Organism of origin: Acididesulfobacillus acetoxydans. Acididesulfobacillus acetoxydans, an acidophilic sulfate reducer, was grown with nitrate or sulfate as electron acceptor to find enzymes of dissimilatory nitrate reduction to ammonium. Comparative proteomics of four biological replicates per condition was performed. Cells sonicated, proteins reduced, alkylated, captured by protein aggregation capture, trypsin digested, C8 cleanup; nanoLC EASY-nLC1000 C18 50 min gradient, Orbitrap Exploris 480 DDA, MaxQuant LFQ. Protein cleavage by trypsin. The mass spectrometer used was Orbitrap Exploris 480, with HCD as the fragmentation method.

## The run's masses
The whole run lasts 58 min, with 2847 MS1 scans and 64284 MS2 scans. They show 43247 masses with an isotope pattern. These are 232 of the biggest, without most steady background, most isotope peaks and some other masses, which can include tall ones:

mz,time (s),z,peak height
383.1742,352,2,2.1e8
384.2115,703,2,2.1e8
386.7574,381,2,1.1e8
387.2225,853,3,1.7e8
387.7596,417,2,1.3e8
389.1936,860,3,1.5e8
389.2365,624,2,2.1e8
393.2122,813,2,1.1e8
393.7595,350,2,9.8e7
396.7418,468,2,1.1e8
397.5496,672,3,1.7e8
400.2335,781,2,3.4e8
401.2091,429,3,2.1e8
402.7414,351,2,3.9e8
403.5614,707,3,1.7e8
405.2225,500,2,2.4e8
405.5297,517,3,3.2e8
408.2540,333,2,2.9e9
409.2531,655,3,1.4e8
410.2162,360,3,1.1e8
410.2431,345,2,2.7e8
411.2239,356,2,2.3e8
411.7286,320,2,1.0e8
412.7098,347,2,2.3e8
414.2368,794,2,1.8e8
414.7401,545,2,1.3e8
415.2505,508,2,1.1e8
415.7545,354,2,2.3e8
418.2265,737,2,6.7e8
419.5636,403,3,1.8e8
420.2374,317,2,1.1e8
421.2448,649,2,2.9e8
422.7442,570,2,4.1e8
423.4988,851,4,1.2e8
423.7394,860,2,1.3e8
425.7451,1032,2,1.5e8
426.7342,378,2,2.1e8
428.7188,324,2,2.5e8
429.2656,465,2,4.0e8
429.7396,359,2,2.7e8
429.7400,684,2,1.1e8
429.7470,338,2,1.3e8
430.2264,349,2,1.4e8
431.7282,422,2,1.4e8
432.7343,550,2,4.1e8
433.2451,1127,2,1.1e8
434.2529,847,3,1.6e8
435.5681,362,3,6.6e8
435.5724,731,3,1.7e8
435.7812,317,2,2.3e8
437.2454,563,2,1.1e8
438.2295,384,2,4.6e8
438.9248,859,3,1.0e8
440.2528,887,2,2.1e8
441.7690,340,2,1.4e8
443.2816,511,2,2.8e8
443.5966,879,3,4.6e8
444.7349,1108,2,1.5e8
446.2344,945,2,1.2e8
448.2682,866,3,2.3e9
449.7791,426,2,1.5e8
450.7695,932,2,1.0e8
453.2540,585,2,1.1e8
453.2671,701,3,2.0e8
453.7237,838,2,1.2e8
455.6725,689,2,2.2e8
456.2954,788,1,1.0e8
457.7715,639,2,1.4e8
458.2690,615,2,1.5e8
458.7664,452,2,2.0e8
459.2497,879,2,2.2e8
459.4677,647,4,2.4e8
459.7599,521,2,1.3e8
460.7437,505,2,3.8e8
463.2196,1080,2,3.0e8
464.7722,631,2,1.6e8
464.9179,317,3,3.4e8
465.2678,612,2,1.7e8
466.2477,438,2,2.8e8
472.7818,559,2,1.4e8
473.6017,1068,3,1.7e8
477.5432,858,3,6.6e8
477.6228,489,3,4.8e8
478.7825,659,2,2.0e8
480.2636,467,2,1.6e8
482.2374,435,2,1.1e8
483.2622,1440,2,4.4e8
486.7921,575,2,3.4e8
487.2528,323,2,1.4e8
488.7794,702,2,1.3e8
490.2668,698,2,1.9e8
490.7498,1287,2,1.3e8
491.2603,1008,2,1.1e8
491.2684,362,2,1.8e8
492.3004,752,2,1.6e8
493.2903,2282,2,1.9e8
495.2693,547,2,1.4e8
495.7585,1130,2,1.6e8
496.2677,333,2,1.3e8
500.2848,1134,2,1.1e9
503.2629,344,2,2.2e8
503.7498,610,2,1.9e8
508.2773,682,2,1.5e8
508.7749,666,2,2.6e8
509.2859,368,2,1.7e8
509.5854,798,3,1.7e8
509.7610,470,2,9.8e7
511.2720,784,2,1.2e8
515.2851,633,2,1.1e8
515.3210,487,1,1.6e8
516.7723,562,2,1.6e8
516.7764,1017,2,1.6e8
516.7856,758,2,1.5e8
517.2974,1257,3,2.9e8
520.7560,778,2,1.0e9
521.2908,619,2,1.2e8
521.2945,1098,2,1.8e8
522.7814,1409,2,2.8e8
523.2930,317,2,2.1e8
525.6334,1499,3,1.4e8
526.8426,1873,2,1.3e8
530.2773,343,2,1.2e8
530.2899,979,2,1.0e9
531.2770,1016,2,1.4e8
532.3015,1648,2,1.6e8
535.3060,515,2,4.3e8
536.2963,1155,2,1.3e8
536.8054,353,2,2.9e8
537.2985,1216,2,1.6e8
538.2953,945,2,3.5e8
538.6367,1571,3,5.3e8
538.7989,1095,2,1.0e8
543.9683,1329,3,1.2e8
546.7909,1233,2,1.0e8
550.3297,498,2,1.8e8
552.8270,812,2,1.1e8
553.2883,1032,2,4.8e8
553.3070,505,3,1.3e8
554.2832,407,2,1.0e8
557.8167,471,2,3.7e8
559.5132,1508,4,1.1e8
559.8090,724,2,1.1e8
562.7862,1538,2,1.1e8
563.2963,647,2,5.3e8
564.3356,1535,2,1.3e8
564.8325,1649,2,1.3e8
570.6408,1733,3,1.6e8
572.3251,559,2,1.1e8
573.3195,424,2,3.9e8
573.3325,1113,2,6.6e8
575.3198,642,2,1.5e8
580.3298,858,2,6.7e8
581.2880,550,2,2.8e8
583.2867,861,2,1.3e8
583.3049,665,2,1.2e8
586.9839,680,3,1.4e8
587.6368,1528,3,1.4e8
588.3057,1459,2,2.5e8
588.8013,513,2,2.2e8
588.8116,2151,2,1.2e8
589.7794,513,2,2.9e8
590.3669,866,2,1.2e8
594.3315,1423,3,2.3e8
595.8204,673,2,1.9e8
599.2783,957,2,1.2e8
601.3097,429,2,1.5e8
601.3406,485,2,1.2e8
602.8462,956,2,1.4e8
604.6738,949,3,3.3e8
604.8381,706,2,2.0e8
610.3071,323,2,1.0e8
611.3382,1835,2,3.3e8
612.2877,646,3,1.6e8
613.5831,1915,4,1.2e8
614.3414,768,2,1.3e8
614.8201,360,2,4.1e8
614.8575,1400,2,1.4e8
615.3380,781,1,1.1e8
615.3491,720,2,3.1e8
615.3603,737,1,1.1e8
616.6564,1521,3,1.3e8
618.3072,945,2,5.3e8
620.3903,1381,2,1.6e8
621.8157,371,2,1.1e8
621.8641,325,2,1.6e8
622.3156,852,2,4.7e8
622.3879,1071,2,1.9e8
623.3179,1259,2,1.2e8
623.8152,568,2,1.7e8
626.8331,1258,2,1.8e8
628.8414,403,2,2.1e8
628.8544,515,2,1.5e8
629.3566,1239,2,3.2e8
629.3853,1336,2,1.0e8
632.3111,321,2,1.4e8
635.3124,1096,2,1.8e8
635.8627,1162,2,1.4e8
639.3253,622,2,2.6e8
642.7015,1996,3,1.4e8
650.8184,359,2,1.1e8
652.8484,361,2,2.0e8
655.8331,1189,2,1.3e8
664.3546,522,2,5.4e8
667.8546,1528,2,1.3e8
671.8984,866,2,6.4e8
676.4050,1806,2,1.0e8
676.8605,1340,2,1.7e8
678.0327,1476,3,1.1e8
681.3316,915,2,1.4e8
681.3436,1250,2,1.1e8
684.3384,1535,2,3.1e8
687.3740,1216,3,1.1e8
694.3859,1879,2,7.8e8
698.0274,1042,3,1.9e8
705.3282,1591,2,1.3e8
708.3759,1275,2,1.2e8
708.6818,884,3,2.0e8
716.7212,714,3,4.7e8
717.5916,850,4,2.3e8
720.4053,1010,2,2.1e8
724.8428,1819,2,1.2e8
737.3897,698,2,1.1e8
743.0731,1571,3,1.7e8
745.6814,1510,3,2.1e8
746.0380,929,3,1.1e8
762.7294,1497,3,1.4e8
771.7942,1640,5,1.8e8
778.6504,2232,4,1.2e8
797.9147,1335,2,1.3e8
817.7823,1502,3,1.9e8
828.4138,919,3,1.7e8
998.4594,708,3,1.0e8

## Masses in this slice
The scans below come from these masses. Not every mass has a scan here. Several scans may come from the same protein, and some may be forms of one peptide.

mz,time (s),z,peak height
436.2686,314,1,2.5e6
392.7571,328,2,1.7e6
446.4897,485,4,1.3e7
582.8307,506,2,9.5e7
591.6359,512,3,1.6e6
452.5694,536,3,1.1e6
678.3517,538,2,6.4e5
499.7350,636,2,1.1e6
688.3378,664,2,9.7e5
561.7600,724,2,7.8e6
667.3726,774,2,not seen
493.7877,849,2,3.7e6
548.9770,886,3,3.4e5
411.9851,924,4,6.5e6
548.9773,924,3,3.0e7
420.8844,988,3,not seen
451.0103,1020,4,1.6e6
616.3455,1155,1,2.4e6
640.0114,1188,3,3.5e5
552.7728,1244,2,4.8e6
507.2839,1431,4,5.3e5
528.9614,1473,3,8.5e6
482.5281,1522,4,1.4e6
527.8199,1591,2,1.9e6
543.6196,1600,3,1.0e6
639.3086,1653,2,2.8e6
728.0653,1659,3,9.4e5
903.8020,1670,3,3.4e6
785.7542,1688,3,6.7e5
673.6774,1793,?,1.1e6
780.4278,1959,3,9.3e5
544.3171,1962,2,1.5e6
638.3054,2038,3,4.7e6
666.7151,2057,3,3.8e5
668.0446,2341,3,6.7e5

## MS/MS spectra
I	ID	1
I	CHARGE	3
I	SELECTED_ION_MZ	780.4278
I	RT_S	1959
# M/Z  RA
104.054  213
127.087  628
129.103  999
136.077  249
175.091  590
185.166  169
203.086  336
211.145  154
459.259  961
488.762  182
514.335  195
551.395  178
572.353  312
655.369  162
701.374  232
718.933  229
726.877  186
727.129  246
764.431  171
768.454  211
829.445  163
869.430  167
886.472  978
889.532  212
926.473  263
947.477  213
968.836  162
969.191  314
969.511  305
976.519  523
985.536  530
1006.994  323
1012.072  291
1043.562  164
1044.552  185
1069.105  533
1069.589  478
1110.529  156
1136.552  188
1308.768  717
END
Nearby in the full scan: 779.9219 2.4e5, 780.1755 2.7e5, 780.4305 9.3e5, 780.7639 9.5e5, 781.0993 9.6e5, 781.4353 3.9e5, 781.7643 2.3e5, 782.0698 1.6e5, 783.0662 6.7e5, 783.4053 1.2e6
Interpreted peaks: 459.259 = y5; 572.353 = y6; 829.445 = y8; 886.472 = y9; 985.536 = y10; 1308.768 = y13; 718.933 = y14^2; 768.454 = y15^2; 889.532 = y17^2; 1012.072 = y20^2; 1069.105 = y21^2; 203.086 = b2; 129.103 = y1-18; 869.430 = y9-17; 175.091 = a2; 211.145 = int(PL); 104.054 = Imm-M
Candidates:
1. AMNGGMELVKPLLVGQELPSAGK (confidence 99%)

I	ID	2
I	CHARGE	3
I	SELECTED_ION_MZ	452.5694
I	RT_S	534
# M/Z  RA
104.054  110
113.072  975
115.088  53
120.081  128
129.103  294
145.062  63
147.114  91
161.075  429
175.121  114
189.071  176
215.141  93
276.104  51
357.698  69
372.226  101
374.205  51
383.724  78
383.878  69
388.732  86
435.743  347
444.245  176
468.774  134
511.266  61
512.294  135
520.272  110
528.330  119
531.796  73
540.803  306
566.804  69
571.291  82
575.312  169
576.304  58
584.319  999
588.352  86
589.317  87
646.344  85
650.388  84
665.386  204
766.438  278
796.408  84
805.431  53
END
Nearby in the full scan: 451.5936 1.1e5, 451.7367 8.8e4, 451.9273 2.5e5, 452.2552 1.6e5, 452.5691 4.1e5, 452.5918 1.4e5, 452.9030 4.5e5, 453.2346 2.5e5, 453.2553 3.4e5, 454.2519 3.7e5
Interpreted peaks: 147.114 = y1; 372.226 = y4; 528.330 = y5; 665.386 = y6; 766.438 = y7; 383.724 = y7^2; 468.774 = y9^2; 512.294 = y10^2; 540.803 = y11^2; 584.319 = y12^2; 189.071 = b2; 276.104 = b3; 129.103 = y1-18; 531.796 = y11-18^2; 575.312 = y12-18^2; 161.075 = a2; 145.062 = int(SG); 215.141 = int(LT); 104.054 = Imm-M
Candidates:
1. GMSGSGLTHRPAGK (confidence 99%)

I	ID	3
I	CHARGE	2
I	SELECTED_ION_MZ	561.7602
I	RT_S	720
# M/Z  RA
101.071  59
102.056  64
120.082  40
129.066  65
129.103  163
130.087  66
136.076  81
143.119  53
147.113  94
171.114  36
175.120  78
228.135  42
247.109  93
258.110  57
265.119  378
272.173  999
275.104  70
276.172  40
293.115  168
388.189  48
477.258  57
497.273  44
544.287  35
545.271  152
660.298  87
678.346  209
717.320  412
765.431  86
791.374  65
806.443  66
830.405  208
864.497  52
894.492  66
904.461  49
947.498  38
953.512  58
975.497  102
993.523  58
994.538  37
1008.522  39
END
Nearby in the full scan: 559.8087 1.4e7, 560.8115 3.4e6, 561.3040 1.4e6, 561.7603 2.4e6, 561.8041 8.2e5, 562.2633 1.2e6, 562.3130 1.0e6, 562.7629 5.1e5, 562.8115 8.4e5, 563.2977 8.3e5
Interpreted peaks: 175.120 = y1; 272.173 = y2; 545.271 = y5; 660.298 = y6; 717.320 = y7; 830.405 = y8; 293.115 = b2; 275.104 = b2-18; 388.189 = b3-18; 102.056 = a1; 265.119 = a2; 143.119 = int(LG-28); 171.114 = int(LG); 136.076 = Imm-Y
Candidates:
1. EYLGDGTDPR (confidence 99%)

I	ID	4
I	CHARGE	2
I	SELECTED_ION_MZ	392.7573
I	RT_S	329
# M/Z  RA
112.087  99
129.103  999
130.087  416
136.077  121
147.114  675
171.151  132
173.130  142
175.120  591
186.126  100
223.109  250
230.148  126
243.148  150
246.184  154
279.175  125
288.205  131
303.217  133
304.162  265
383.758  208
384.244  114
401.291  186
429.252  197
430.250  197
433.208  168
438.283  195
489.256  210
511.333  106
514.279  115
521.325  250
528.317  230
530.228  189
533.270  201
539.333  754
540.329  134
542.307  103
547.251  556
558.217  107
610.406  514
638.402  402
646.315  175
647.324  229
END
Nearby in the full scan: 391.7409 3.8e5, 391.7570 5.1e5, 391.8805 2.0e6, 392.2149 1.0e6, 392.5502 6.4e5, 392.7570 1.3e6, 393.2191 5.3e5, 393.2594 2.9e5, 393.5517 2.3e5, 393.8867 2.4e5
Interpreted peaks: 147.114 = y1; 246.184 = y2; 438.283 = b4; 539.333 = b5; 638.402 = b6; 129.103 = y1-18; 130.087 = y1-17; 521.325 = b5-18; 610.406 = a6; 384.244 = precursor-17^2; 112.087 = Imm-R-17
Candidates:
1. RIPATVK (confidence 85%)
Looks chimeric with: NKSVVVNEER (3+), giving 175.120 = y1; 243.148 = b2; 304.162 = y2; 433.208 = y3; 528.317 = b5; 547.251 = y4; 646.315 = y5

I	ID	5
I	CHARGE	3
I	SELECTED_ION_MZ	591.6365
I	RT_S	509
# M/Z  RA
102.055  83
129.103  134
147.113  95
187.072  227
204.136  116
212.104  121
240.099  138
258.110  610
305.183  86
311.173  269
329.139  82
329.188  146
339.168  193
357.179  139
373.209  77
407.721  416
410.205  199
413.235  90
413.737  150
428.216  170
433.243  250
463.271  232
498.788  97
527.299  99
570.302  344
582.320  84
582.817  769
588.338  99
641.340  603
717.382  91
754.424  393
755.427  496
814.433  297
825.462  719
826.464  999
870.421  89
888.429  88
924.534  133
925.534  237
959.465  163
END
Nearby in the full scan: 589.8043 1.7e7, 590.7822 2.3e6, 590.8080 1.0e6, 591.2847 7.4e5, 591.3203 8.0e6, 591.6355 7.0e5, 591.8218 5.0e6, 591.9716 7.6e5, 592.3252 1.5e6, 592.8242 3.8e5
Interpreted peaks: 147.113 = y1; 373.209 = y3; 588.338 = y5; 717.382 = y6; 814.433 = y7; 407.721 = y7^2; 888.429 = b8; 959.465 = b9; 129.103 = y1-18; 870.421 = b8-18; 102.055 = a1
Candidates:
1. EMLRAEASAPESKPEK (confidence 90%)

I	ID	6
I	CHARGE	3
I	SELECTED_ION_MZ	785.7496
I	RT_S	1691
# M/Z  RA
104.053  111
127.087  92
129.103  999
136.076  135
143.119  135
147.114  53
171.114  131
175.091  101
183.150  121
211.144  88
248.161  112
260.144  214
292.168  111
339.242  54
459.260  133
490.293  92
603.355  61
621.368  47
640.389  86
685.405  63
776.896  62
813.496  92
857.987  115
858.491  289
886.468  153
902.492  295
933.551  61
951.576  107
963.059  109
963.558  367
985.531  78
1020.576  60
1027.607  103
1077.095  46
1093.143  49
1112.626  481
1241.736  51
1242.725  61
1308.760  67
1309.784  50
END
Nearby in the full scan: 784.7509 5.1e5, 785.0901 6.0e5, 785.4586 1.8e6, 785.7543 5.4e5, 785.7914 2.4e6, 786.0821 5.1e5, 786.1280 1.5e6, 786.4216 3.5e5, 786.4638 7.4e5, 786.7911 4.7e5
Relative to scan 1, the neutral mass is about 15.97 Da heavier. The peaks in common include scan 1's y5, y9, y10 and y13. Moved by the same mass, divided by the ion's charge: that scan's y21^2 to 1077.095.
Interpreted peaks: 147.114 = y1; 459.260 = y5; 886.468 = y9; 985.531 = y10; 1308.760 = y13; 963.059 = y18^2; 1077.095 = y21^2; 129.103 = y1-18; 175.091 = a2; 104.053 = Imm-M
Candidates:
1. AMNGGM[Oxidation]ELVKPLLVGQELPSAGK (confidence 85%)
Looks chimeric with: AVMKPIPTLYKPLPTVDLETK (3+), giving 171.114 = b2; 248.161 = y2; 490.293 = y4; 640.389 = b6; 902.492 = y8; 951.576 = b9; 1112.626 = y10

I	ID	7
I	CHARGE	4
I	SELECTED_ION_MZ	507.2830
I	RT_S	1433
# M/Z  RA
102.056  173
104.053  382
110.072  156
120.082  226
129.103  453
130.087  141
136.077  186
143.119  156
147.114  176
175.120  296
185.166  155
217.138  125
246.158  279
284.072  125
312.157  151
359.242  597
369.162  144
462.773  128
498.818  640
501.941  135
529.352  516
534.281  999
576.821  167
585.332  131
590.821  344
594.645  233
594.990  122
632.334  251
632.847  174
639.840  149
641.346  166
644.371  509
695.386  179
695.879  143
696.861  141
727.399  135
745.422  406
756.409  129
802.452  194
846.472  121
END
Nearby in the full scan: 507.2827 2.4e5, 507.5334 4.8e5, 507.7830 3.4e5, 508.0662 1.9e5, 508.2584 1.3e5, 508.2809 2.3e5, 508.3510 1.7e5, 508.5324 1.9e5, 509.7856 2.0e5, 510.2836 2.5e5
Interpreted peaks: 175.120 = y1; 246.158 = y2; 359.242 = y3; 529.352 = y5; 644.371 = y6; 745.422 = y7; 846.472 = y8; 756.409 = b7; 534.281 = b10^2; 590.821 = b11^2; 641.346 = b12^2; 143.119 = a2; 312.157 = int(PVD); 102.056 = Imm-E
Candidates:
1. GLDRKGEPVDITTDGLLAR (confidence 99%)

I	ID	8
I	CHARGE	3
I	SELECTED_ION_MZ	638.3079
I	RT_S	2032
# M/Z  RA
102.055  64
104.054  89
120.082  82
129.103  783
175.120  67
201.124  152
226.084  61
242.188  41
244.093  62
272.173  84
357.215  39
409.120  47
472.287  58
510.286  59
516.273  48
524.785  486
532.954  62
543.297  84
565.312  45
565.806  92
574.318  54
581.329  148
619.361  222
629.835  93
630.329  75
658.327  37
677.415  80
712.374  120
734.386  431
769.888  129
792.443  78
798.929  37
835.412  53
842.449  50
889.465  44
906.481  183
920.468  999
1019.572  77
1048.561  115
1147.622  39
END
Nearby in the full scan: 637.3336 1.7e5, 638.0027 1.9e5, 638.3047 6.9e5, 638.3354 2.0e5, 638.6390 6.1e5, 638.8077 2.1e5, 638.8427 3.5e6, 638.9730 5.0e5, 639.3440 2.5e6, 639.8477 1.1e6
Interpreted peaks: 175.120 = y1; 677.415 = y5; 792.443 = y6; 906.481 = y7; 1019.572 = y8; 510.286 = y8^2; 1147.622 = y9; 574.318 = y9^2; 712.374 = y11^2; 769.888 = y12^2; 835.412 = y13^2; 244.093 = b2; 889.465 = y7-17; 565.312 = y9-18^2; 565.806 = y9-17^2; 629.835 = y10-18^2; 630.329 = y10-17^2; 226.084 = b2-18; 102.055 = a1; 104.054 = Imm-M; 120.082 = Imm-F
Candidates:
1. ENMDFEQINDFLNKR (confidence 99%)
Looks chimeric with: DLKWDFSIPR (2+), giving 272.173 = y2; 357.215 = b3; 472.287 = y4; 543.297 = b4; 619.361 = y5; 658.327 = b5; 734.386 = y6; 920.468 = y7; 1048.561 = y8

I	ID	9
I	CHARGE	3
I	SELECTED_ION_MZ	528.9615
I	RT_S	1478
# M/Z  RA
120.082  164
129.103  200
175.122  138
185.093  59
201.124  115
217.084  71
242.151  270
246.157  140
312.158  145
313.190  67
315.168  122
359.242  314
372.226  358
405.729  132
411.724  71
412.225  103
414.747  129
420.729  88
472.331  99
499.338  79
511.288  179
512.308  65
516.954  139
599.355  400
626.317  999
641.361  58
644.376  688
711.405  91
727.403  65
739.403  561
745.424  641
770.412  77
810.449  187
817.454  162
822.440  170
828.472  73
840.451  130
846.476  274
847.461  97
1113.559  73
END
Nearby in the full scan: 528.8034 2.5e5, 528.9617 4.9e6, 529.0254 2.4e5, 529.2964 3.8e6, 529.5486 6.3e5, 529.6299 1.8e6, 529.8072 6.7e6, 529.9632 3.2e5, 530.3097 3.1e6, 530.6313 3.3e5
Relative to scan 7, the neutral mass is about 441.24 Da lighter. Recurring here: scan 7's y1, y2, y3, y6, y7 and y8. Moved by the same mass, divided by the ion's charge: scan 7's b7 to 315.168 (b3 here), b12^2 to 420.729 (b8^2 here).
Interpreted peaks: 175.122 = y1; 246.157 = y2; 359.242 = y3; 472.331 = y4; 644.376 = y6; 745.424 = y7; 846.476 = y8; 315.168 = b3; 412.225 = b4; 511.288 = b5; 626.317 = b6; 739.403 = b7; 840.451 = b8; 420.729 = b8^2; 1113.559 = b11; 822.440 = b8-18; 411.724 = b8-18^2; 711.405 = a7; 217.084 = int(TD); 312.158 = int(PVD)
Candidates:
1. KGEPVDITTDGLLAR (confidence 99%)
Looks chimeric with: AGLAFGGIPAGK (2+), giving 242.151 = b3; 313.190 = b4; 372.226 = y4; 599.355 = y7

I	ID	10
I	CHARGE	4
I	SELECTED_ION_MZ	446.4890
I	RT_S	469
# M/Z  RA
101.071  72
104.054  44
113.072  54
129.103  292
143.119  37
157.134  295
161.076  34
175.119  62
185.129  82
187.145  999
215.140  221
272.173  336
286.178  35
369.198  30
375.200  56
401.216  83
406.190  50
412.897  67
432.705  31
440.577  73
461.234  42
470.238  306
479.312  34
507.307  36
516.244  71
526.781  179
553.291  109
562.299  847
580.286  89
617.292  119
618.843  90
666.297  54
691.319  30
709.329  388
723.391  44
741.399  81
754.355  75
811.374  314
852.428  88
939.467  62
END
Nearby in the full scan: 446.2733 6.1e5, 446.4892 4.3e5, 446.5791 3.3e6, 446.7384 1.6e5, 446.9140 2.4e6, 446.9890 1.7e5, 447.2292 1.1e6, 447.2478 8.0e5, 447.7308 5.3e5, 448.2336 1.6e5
Interpreted peaks: 741.399 = y15^2; 129.103 = y1-18; 143.119 = a2; 104.054 = Imm-M
Candidates:
1. IGMSGSGLTHRPAGKDAK (confidence 60%)
Looks chimeric with: TLALKGHTDEPR (3+), giving 175.119 = y1; 215.140 = b2; 272.173 = y2; 286.178 = b3; 401.216 = y3; 516.244 = y4; 617.292 = y5; 811.374 = y7; 939.467 = y8

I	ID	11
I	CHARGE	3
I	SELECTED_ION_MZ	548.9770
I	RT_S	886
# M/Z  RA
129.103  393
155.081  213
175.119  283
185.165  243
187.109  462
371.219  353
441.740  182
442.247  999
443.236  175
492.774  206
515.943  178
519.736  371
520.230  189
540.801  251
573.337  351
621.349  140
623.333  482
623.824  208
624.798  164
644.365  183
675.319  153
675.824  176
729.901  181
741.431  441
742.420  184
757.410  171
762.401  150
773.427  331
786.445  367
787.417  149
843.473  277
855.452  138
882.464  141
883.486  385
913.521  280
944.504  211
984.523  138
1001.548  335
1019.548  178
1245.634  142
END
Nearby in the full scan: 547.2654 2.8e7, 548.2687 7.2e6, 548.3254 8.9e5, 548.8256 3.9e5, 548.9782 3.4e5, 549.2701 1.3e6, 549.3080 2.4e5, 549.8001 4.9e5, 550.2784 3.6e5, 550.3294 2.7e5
Interpreted peaks: 175.119 = y1; 741.431 = y7; 371.219 = y7^2; 729.901 = y13^2; 773.427 = y14^2; 187.109 = b2; 1001.548 = b9; 984.523 = b9-17
Candidates:
1. VSAFKEKNPGADIIR (confidence 90%)

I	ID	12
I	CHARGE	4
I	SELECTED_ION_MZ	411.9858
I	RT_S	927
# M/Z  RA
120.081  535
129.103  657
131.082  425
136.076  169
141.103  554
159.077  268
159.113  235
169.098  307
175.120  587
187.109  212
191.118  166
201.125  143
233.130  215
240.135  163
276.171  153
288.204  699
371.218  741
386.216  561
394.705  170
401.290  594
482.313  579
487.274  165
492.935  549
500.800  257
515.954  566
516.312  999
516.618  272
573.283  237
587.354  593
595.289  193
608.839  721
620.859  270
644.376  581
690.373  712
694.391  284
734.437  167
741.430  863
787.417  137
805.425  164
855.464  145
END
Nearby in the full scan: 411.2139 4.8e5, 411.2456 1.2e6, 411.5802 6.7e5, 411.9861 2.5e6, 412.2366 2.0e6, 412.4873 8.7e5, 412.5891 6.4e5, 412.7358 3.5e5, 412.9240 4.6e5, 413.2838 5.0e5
Same neutral mass as scan 11, at another charge. The peaks in common include scan 11's b2, y1, y7 and y7^2.
Interpreted peaks: 175.120 = y1; 288.204 = y2; 401.290 = y3; 516.312 = y4; 587.354 = y5; 644.376 = y6; 741.430 = y7; 371.218 = y7^2; 620.859 = y11^2; 694.391 = y12^2; 515.954 = y14^3; 187.109 = b2; 169.098 = b2-18; 240.135 = b3-18; 159.113 = a2; 131.082 = int(SA-28); 159.077 = int(SA); 276.171 = int(FK); 120.081 = Imm-F
Candidates:
1. VSAFKEKNPGADIIR (confidence 99%)

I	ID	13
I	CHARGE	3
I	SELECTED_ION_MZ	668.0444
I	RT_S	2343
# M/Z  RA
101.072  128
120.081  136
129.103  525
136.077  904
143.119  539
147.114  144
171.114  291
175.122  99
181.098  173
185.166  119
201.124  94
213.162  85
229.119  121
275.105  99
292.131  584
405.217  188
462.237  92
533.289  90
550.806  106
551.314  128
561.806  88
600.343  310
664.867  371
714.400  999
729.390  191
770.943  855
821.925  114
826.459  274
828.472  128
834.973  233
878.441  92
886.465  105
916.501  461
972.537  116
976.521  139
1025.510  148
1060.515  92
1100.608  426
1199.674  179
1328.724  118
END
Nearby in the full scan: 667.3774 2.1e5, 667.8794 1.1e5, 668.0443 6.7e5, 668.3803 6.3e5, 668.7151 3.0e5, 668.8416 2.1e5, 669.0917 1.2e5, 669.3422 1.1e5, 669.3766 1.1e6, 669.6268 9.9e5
Interpreted peaks: 147.114 = y1; 1100.608 = y10; 550.806 = y10^2; 1199.674 = y11; 600.343 = y11^2; 1328.724 = y12; 664.867 = y12^2; 714.400 = y13^2; 770.943 = y14^2; 834.973 = y15^2; 916.501 = y16^2; 171.114 = b2; 462.237 = b4; 129.103 = y1-18; 201.124 = y2-17; 826.459 = y15-17^2; 143.119 = a2; 185.166 = int(IV-28); 213.162 = int(IV); 229.119 = int(VE); 292.131 = int(YQ); 405.217 = int(YQI); 101.072 = Imm-Q; 136.077 = Imm-Y
Candidates:
1. AVYQIVEVGAEVLREQAK (confidence 99%)

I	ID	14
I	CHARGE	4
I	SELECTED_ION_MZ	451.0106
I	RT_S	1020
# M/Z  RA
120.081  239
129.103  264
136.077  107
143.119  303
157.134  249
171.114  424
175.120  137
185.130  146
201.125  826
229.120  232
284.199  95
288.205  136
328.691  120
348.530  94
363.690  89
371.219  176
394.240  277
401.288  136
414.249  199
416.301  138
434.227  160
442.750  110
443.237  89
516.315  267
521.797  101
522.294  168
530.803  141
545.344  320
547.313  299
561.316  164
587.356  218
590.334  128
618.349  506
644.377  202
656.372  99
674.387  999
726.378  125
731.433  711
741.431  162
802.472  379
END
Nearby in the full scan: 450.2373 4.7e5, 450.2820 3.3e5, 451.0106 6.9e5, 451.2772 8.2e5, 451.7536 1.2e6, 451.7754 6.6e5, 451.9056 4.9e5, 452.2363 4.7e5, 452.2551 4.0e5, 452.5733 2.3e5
Relative to scan 12, this peptide measures about 156.10 Da heavier. Shared peaks include scan 12's y1, y2, y3, y4, y5, y6, y7 and y7^2.
Interpreted peaks: 175.120 = y1; 288.205 = y2; 401.288 = y3; 516.315 = y4; 587.356 = y5; 644.377 = y6; 741.431 = y7; 371.219 = y7^2; 414.249 = b4; 561.316 = b5; 530.803 = b9^2; 521.797 = b9-18^2; 522.294 = b9-17^2; 120.081 = Imm-F
Candidates:
1. RVSAFKEKNPGADIIR (confidence 99%)
Looks chimeric with: VALALTEGK (2+), giving 171.114 = b2; 284.199 = b3; 434.227 = y4; 547.313 = y5; 618.349 = y6; 731.433 = y7; 802.472 = y8

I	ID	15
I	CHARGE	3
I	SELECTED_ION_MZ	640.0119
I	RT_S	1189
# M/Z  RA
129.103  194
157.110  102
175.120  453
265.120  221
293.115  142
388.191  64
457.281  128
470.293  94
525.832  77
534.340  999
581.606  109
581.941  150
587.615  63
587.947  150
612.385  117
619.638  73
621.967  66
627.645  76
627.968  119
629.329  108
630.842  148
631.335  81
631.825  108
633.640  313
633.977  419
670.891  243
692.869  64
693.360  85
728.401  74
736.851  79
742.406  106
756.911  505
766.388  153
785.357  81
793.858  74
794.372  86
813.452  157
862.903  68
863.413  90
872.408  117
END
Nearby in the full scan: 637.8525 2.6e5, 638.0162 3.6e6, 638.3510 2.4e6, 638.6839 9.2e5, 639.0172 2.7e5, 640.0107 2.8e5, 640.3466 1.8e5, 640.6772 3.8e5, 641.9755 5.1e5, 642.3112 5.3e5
Interpreted peaks: 534.340 = y9^2; 670.891 = y12^2; 728.401 = y13^2; 756.911 = y14^2; 813.452 = y15^2; 293.115 = b2; 129.103 = y1-18; 525.832 = y9-17^2; 388.191 = b3-18; 265.120 = a2
Candidates:
1. EYLGDGTDPRVAEVIRK (confidence 90%)

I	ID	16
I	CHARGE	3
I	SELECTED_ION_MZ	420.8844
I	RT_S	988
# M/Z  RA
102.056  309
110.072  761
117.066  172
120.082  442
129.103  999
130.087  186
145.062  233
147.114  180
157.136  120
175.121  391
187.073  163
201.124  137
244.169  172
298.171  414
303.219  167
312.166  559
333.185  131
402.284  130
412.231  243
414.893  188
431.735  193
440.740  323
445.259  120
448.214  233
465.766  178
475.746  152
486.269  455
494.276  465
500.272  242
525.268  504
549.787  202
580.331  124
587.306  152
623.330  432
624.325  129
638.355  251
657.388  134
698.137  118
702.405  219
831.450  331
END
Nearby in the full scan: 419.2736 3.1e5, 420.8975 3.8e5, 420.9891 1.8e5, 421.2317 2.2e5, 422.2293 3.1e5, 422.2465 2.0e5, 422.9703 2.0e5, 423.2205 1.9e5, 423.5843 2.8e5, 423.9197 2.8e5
Interpreted peaks: 175.121 = y1; 303.219 = y2; 402.284 = y3; 702.405 = y5; 831.450 = y6; 465.766 = y7^2; 494.276 = y8^2; 587.306 = y10^2; 145.062 = b2; 549.787 = y9-18^2; 117.066 = a2; 102.056 = Imm-E
Candidates:
1. SGEGVENWVKR (confidence 99%)
Looks chimeric with: DRTLHLSGFSK (3+), giving 147.114 = y1; 486.269 = b4; 525.268 = y5; 623.330 = b5; 638.355 = y6

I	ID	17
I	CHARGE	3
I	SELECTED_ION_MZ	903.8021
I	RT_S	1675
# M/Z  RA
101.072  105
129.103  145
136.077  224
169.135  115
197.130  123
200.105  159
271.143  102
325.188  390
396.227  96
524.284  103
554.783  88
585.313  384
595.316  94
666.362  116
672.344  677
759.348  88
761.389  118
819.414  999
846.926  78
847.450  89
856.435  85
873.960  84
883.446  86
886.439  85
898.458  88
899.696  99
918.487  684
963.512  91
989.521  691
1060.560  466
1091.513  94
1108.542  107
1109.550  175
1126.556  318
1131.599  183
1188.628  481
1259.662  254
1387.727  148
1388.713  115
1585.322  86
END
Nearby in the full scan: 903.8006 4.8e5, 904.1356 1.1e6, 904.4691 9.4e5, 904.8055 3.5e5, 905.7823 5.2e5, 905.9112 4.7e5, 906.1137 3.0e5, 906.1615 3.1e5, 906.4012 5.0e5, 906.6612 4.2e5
Interpreted peaks: 585.313 = y5; 672.344 = y6; 819.414 = y7; 918.487 = y8; 989.521 = y9; 1060.560 = y10; 1131.599 = y11; 1188.628 = y12; 1259.662 = y13; 1387.727 = y14; 873.960 = y17^2; 1126.556 = b10; 761.389 = b14^2; 1108.542 = b10-18; 1109.550 = b10-17; 554.783 = b10-18^2; 101.072 = a1; 169.135 = int(PV-28); 197.130 = int(PV); 200.105 = int(QA); 271.143 = int(NGV); 325.188 = int(PVQ); 396.227 = int(PVQA); 524.284 = int(PVQAGA); 136.077 = Imm-Y
Candidates:
1. QTTKFNGVSYPVQAGAAAVFSPQGQR (confidence 90%)

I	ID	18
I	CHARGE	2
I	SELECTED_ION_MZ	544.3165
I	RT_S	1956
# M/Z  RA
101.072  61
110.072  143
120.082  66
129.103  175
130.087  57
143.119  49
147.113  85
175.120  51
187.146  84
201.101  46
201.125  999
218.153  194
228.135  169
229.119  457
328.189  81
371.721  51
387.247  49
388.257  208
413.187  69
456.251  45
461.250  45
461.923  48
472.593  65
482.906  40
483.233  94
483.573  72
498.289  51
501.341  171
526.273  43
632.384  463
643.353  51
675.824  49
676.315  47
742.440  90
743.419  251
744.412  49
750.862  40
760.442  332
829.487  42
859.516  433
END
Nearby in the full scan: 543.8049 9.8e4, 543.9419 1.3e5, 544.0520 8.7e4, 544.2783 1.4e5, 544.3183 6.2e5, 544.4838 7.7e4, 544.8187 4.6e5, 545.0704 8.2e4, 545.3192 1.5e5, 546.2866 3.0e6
Interpreted peaks: 147.113 = y1; 218.153 = y2; 388.257 = y4; 501.341 = y5; 632.384 = y6; 760.442 = y7; 859.516 = y8; 229.119 = b2; 328.189 = b3; 456.251 = b4; 129.103 = y1-18; 130.087 = y1-17; 743.419 = y7-17; 201.125 = a2; 228.135 = int(VQ); 101.072 = Imm-Q
Candidates:
1. DIVQMIGIAK (confidence 99%)

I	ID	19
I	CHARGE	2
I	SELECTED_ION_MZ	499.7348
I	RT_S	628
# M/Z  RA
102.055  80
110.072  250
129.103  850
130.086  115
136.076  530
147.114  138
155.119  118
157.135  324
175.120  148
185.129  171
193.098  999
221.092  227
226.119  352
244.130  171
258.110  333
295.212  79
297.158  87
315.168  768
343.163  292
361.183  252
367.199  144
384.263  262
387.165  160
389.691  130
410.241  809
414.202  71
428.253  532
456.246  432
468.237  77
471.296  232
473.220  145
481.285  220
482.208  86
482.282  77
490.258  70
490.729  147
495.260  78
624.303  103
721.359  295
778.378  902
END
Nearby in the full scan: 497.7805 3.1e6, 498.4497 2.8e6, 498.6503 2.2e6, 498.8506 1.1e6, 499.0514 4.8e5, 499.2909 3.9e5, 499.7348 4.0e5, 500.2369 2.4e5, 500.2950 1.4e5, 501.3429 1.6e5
Interpreted peaks: 147.114 = y1; 367.199 = y3; 495.260 = y4; 624.303 = y5; 721.359 = y6; 361.183 = y6^2; 778.378 = y7; 389.691 = y7^2; 221.092 = b2; 129.103 = y1-18; 130.086 = y1-17; 193.098 = a2; 490.729 = precursor-18^2; 102.055 = Imm-E; 136.076 = Imm-Y
Candidates:
1. GYGPEQGYK (confidence 99%)

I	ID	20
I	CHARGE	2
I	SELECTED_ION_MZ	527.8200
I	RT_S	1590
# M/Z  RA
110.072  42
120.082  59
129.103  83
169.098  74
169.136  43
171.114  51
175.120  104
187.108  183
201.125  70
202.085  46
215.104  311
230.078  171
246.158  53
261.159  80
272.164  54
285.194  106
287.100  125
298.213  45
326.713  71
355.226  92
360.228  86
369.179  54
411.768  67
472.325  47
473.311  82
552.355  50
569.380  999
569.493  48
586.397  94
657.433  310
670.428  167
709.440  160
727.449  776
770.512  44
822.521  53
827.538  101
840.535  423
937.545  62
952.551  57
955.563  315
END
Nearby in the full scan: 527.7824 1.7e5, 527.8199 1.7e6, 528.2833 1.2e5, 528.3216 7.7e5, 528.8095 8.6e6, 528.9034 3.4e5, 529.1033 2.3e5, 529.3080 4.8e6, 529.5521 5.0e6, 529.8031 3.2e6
Interpreted peaks: 175.120 = y1; 246.158 = y2; 472.325 = y4; 569.380 = y5; 285.194 = y5^2; 670.428 = y6; 727.449 = y7; 840.535 = y8; 955.563 = y9; 215.104 = b2; 552.355 = y5-17; 326.713 = y6-18^2; 709.440 = y7-18; 355.226 = y7-18^2; 822.521 = y8-18; 411.768 = y8-18^2; 937.545 = y9-18; 187.108 = a2; 171.114 = int(LG); 272.164 = int(LGT); 298.213 = int(LLA)
Candidates:
1. VDLGTPLLAR (confidence 99%)
Looks chimeric with: NDGIAILVGGK (2+), giving 230.078 = b2; 261.159 = y3; 287.100 = b3; 360.228 = y4; 473.311 = y5; 586.397 = y6; 657.433 = y7; 827.538 = y9

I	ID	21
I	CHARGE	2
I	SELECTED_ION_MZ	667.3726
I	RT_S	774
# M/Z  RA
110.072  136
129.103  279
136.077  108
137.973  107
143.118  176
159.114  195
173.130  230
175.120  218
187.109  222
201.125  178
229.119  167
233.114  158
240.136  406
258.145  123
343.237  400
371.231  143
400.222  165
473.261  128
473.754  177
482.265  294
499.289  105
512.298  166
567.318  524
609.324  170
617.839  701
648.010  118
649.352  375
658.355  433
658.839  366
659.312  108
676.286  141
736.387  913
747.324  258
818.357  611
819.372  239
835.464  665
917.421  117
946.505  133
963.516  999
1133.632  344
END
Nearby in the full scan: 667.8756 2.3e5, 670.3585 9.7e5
Interpreted peaks: 175.120 = y1; 512.298 = y4; 649.352 = y5; 736.387 = y6; 835.464 = y7; 963.516 = y8; 482.265 = y8^2; 1133.632 = y10; 567.318 = y10^2; 617.839 = y11^2; 201.125 = b2; 258.145 = b3; 371.231 = b4; 499.289 = b5; 946.505 = y8-17; 473.261 = y8-18^2; 473.754 = y8-17^2; 609.324 = y11-17^2; 240.136 = b3-18; 173.130 = a2; 343.237 = a4; 159.114 = int(VS-28); 187.109 = int(VS); 400.222 = int(TGIQ); 110.072 = Imm-H
Candidates:
1. VTGIQVSHSHIR (confidence 99%)

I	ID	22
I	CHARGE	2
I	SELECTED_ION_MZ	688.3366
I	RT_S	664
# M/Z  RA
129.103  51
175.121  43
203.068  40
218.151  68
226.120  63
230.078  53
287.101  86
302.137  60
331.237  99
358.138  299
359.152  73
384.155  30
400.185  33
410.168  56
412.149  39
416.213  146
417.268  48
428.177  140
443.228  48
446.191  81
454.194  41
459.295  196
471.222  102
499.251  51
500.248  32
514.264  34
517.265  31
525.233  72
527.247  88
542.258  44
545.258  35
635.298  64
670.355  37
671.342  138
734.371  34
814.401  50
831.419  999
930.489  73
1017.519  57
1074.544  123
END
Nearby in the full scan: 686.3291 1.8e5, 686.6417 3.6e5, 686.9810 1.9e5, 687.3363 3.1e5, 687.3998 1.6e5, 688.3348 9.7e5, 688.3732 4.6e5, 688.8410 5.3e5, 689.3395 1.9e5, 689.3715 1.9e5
Interpreted peaks: 1074.544 = y8; 302.137 = b3; 517.265 = b5; 129.103 = y1-18; 499.251 = b5-18
Candidates:
1. VDSKSYSEWFK (confidence 60%)

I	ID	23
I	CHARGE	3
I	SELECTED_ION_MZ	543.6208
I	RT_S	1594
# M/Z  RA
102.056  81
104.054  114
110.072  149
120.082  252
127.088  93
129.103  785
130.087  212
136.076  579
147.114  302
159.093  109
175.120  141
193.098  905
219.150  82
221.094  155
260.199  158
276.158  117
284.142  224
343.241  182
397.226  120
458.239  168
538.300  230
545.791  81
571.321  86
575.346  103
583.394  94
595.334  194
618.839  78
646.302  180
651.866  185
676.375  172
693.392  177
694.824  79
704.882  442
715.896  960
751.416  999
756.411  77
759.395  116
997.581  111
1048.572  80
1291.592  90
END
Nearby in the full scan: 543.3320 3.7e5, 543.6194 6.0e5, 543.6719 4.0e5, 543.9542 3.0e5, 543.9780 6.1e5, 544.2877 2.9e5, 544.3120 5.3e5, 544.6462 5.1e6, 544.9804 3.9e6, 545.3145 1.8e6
Against scan 19, the neutral mass is about 630.39 Da heavier. The peaks in common include that scan's b2 and y1. Moved by the same mass, divided by the ion's charge: scan 19's y3 to 997.581 (y8 here), y6^2 to 676.375 (y11^2 here), y7^2 to 704.882 (y12^2 here).
Interpreted peaks: 147.114 = y1; 276.158 = y2; 997.581 = y8; 676.375 = y11^2; 704.882 = y12^2; 221.094 = b2; 129.103 = y1-18; 130.087 = y1-17; 618.839 = y10-18^2; 193.098 = a2; 102.056 = Imm-E; 120.082 = Imm-F; 136.076 = Imm-Y
Candidates:
1. GYGPEQGYKFLIEK (confidence 90%)

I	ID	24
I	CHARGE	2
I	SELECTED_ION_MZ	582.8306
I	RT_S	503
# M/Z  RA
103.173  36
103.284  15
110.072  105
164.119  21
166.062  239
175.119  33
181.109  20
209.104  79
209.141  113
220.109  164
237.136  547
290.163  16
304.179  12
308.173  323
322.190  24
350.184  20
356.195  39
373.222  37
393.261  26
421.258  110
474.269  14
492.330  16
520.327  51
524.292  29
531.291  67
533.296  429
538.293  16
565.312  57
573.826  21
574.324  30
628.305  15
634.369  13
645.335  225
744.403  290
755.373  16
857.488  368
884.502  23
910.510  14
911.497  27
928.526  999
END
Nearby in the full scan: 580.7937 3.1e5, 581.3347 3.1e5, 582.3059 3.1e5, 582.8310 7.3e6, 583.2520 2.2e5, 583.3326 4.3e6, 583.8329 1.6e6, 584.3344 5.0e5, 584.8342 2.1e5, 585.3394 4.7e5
Interpreted peaks: 175.119 = y1; 373.222 = y3; 474.269 = y4; 531.291 = y5; 645.335 = y6; 744.403 = y7; 857.488 = y8; 928.526 = y9; 533.296 = y10^2; 237.136 = b2; 308.173 = b3; 421.258 = b4; 520.327 = b5; 634.369 = b6; 356.195 = y3-17; 628.305 = y6-17; 910.510 = y9-18; 911.497 = y9-17; 524.292 = y10-18^2; 290.163 = b3-18; 209.141 = a2; 393.261 = a4; 492.330 = a5; 573.826 = precursor-18^2; 181.109 = int(HA-28); 209.104 = int(HA); 322.190 = int(HAL); 110.072 = Imm-H; 574.324 = precursor-18^2 iso1
Candidates:
1. VHALVNGTPTR (confidence 99%)

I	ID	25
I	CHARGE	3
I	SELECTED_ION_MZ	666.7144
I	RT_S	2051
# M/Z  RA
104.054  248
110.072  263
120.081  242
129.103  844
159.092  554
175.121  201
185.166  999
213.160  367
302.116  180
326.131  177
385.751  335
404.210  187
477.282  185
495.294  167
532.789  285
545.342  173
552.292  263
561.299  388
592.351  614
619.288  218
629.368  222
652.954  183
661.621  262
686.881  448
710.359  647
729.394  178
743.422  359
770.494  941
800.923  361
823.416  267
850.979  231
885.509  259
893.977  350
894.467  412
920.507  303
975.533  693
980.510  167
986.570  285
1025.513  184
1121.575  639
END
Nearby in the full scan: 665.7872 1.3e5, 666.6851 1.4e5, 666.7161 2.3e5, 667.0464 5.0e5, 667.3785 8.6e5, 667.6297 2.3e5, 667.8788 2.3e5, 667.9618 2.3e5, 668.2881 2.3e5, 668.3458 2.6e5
Interpreted peaks: 495.294 = y5; 592.351 = y6; 710.359 = b6; 404.210 = b7^2; 743.422 = b13-18^2
Candidates:
1. DNRPLNPLPYLIPPPGKP (confidence 90%)

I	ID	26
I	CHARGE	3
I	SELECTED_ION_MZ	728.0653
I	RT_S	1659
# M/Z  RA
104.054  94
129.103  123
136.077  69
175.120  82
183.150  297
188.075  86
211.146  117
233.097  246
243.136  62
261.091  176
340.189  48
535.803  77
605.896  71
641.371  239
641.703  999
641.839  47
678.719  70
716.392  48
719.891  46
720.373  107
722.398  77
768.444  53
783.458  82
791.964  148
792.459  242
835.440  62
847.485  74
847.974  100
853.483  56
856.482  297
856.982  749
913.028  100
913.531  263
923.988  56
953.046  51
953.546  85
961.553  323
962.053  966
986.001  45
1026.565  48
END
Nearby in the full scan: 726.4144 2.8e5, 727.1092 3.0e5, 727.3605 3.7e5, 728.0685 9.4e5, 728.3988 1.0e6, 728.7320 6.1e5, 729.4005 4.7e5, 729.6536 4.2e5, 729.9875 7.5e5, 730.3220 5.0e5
Interpreted peaks: 175.120 = y1; 605.896 = y10^2; 791.964 = y13^2; 856.482 = y14^2; 913.028 = y15^2; 961.553 = y16^2; 641.371 = y16^3; 261.091 = b2; 783.458 = y13-17^2; 847.485 = y14-18^2; 847.974 = y14-17^2; 953.046 = y16-17^2; 233.097 = a2; 722.398 = precursor-17^3; 340.189 = int(EPI); 104.054 = Imm-M; 792.459 = y13^2 iso1; 953.546 = y16-17^2 iso1
Candidates:
1. MEPIEQEDLVKLNQAIRR (confidence 90%)

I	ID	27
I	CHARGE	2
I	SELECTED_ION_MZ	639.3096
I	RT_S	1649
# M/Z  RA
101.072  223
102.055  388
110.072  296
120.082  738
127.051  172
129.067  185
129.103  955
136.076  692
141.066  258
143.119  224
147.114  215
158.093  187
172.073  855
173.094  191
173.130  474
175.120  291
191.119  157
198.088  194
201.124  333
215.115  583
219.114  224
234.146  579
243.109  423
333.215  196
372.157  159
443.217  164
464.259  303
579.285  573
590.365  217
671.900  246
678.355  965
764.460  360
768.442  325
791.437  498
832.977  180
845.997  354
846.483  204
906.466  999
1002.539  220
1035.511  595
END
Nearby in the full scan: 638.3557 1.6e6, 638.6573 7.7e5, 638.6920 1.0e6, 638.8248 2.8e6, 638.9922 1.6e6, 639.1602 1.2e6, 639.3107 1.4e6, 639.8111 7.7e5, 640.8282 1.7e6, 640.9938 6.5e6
Interpreted peaks: 147.114 = y1; 234.146 = y2; 333.215 = y3; 464.259 = y4; 579.285 = y5; 678.355 = y6; 791.437 = y7; 906.466 = y8; 1035.511 = y9; 172.073 = b3; 243.109 = b4; 372.157 = b5; 129.103 = y1-18; 215.115 = a4; 101.072 = int(GA-28); 129.067 = int(GA); 443.217 = int(DIVD); 102.055 = Imm-E
Candidates:
1. GGGAEDIVDMVSK (confidence 99%)

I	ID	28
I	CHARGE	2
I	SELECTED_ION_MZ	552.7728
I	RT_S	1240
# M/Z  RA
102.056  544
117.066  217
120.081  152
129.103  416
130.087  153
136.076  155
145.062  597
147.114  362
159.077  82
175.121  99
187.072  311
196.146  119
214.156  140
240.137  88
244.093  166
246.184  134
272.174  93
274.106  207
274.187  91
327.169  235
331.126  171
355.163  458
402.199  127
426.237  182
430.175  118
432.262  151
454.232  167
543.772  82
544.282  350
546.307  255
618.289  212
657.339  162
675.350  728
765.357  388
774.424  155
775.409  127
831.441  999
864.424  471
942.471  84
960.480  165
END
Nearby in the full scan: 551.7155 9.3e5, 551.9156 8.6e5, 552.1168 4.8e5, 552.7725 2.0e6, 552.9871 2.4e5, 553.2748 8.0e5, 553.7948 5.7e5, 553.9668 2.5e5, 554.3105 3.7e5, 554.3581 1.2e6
Against scan 16, the neutral mass is about 156.10 Da lighter. Recurring here: scan 16's b2. Shifted by that mass: scan 16's y2 to 147.114 (y1 here), y3 to 246.184 (y2 here), y5 to 546.307 (y4 here), y6 to 675.350 (y5 here).
Interpreted peaks: 147.114 = y1; 246.184 = y2; 432.262 = y3; 546.307 = y4; 675.350 = y5; 774.424 = y6; 831.441 = y7; 960.480 = y8; 145.062 = b2; 274.106 = b3; 331.126 = b4; 129.103 = y1-18; 130.087 = y1-17; 657.339 = y5-18; 942.471 = y8-18; 117.066 = a2; 543.772 = precursor-18^2; 159.077 = int(GE-28); 187.072 = int(GE); 244.093 = int(EN); 430.175 = int(ENW); 102.056 = Imm-E
Candidates:
1. SGEGVENWVK (confidence 99%)

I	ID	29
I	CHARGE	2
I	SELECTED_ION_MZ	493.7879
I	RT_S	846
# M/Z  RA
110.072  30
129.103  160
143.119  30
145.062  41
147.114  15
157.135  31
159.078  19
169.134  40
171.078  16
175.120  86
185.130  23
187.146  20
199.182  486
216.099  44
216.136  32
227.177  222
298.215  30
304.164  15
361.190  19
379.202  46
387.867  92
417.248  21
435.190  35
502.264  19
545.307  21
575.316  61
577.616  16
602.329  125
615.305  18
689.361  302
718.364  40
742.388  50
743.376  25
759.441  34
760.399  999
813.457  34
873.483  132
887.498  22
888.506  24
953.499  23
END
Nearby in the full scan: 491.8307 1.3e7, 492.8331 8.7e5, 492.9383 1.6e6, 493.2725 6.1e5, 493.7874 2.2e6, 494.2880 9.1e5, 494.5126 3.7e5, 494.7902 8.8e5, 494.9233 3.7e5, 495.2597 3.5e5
Interpreted peaks: 175.120 = y1; 304.164 = y2; 417.248 = y3; 545.307 = y4; 602.329 = y5; 689.361 = y6; 760.399 = y7; 873.483 = y8; 227.177 = b2; 298.215 = b3; 742.388 = y7-18; 743.376 = y7-17; 199.182 = a2; 145.062 = int(SG); 157.135 = int(LA-28); 159.078 = int(AS); 185.130 = int(LA); 216.099 = int(ASG)
Candidates:
1. LLASGQLER (confidence 99%)

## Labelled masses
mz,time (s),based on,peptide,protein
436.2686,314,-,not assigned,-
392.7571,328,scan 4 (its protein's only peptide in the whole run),RIPATVK,Stage 0 sporulation protein A homolog (A0A8S0W292) (rests on one peptide)
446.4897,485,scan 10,IGMSGSGLTHRPAGKDAK (uncertain),"ackA, if the peptide is right"
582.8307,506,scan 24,VHALVNGTPTR,rpmB
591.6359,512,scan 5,EMLRAEASAPESKPEK,Methyltransferase domain protein (A0A8S0XD67)
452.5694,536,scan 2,GMSGSGLTHRPAGK,ackA
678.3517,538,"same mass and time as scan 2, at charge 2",GMSGSGLTHRPAGK,ackA
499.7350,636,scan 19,GYGPEQGYK,dapL
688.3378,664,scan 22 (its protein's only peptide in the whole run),VDSKSYSEWFK (uncertain),"HEPN domain protein (A0A8S0Y292), if the peptide is right (rests on one peptide)"
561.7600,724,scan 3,EYLGDGTDPR,gatA
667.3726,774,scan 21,VTGIQVSHSHIR,rpmB
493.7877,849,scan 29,LLASGQLER,purN
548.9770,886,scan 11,VSAFKEKNPGADIIR,dapL
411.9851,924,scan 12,VSAFKEKNPGADIIR,dapL
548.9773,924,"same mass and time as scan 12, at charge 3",VSAFKEKNPGADIIR,dapL
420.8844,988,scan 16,SGEGVENWVKR,Hydrogenase accessory protein HypB (A0A8S0XXC8)
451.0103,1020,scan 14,RVSAFKEKNPGADIIR,dapL
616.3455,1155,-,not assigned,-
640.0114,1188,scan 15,EYLGDGTDPRVAEVIRK,gatA
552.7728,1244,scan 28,SGEGVENWVK,Hydrogenase accessory protein HypB (A0A8S0XXC8)
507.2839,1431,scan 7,GLDRKGEPVDITTDGLLAR,def
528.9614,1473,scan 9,KGEPVDITTDGLLAR,def
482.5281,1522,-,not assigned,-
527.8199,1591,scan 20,VDLGTPLLAR,Hydrogenase accessory protein HypB (A0A8S0XXC8)
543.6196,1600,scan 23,GYGPEQGYKFLIEK,dapL
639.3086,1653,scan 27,GGGAEDIVDMVSK,gatA
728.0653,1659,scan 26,MEPIEQEDLVKLNQAIRR,1-deoxy-D-xylulose-5-phosphate synthase (A0A8S0WIC9)
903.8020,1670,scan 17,QTTKFNGVSYPVQAGAAAVFSPQGQR,dapL
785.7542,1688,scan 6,AMNGGM[Oxidation]ELVKPLLVGQELPSAGK,Cobalamin (Vitamin B12)-binding domain protein (A0A8S0WF24)
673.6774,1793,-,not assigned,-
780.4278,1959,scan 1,AMNGGMELVKPLLVGQELPSAGK,Cobalamin (Vitamin B12)-binding domain protein (A0A8S0WF24)
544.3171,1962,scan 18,DIVQMIGIAK,1-deoxy-D-xylulose-5-phosphate synthase (A0A8S0WIC9)
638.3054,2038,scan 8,ENMDFEQINDFLNKR,ackA
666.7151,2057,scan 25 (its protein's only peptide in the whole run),DNRPLNPLPYLIPPPGKP,Membrane-bound metallopeptidase (A0A8S0X2R3) (rests on one peptide)
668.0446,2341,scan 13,AVYQIVEVGAEVLREQAK,def

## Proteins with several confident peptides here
- Scans 2 and 8: 2 peptides of Acetate kinase (ackA, A0A8S0Y446). These scans cover residues 35-48 and 257-271 of its 399 residues. Scan 10 may belong here too.
- Scans 3, 15 and 27: 3 peptides of Glutamyl-tRNA(Gln) amidotransferase subunit A (gatA, A0A8S0Y3T6). These scans cover residues 266-282 and 333-345 of its 496 residues.
- Scans 7, 9 and 13: 3 peptides of Peptide deformylase (def, A0A8S0WHK3). These scans cover residues 2-19 and 109-127 of its 152 residues.
- Scans 11, 12, 14, 17, 19 and 23: 5 peptides of LL-diaminopimelate aminotransferase (dapL, A0A8S0WVK0). These scans cover residues 23-38, 71-84 and 287-312 of its 410 residues.
- Scans 16, 20 and 28: 3 peptides of Hydrogenase accessory protein HypB (DEACI_1592, A0A8S0XXC8). These scans cover residues 5-14 and 200-210 of its 223 residues.
- Scans 18 and 26: 2 peptides of 1-deoxy-D-xylulose-5-phosphate synthase (DEACI_0479, A0A8S0WIC9). These scans cover residues 1-28 of its 272 residues.
- Scans 21 and 24: 2 peptides of Large ribosomal subunit protein bL28 (rpmB, A0A8S0Y022). These scans cover residues 13-24 and 36-46 of its 63 residues.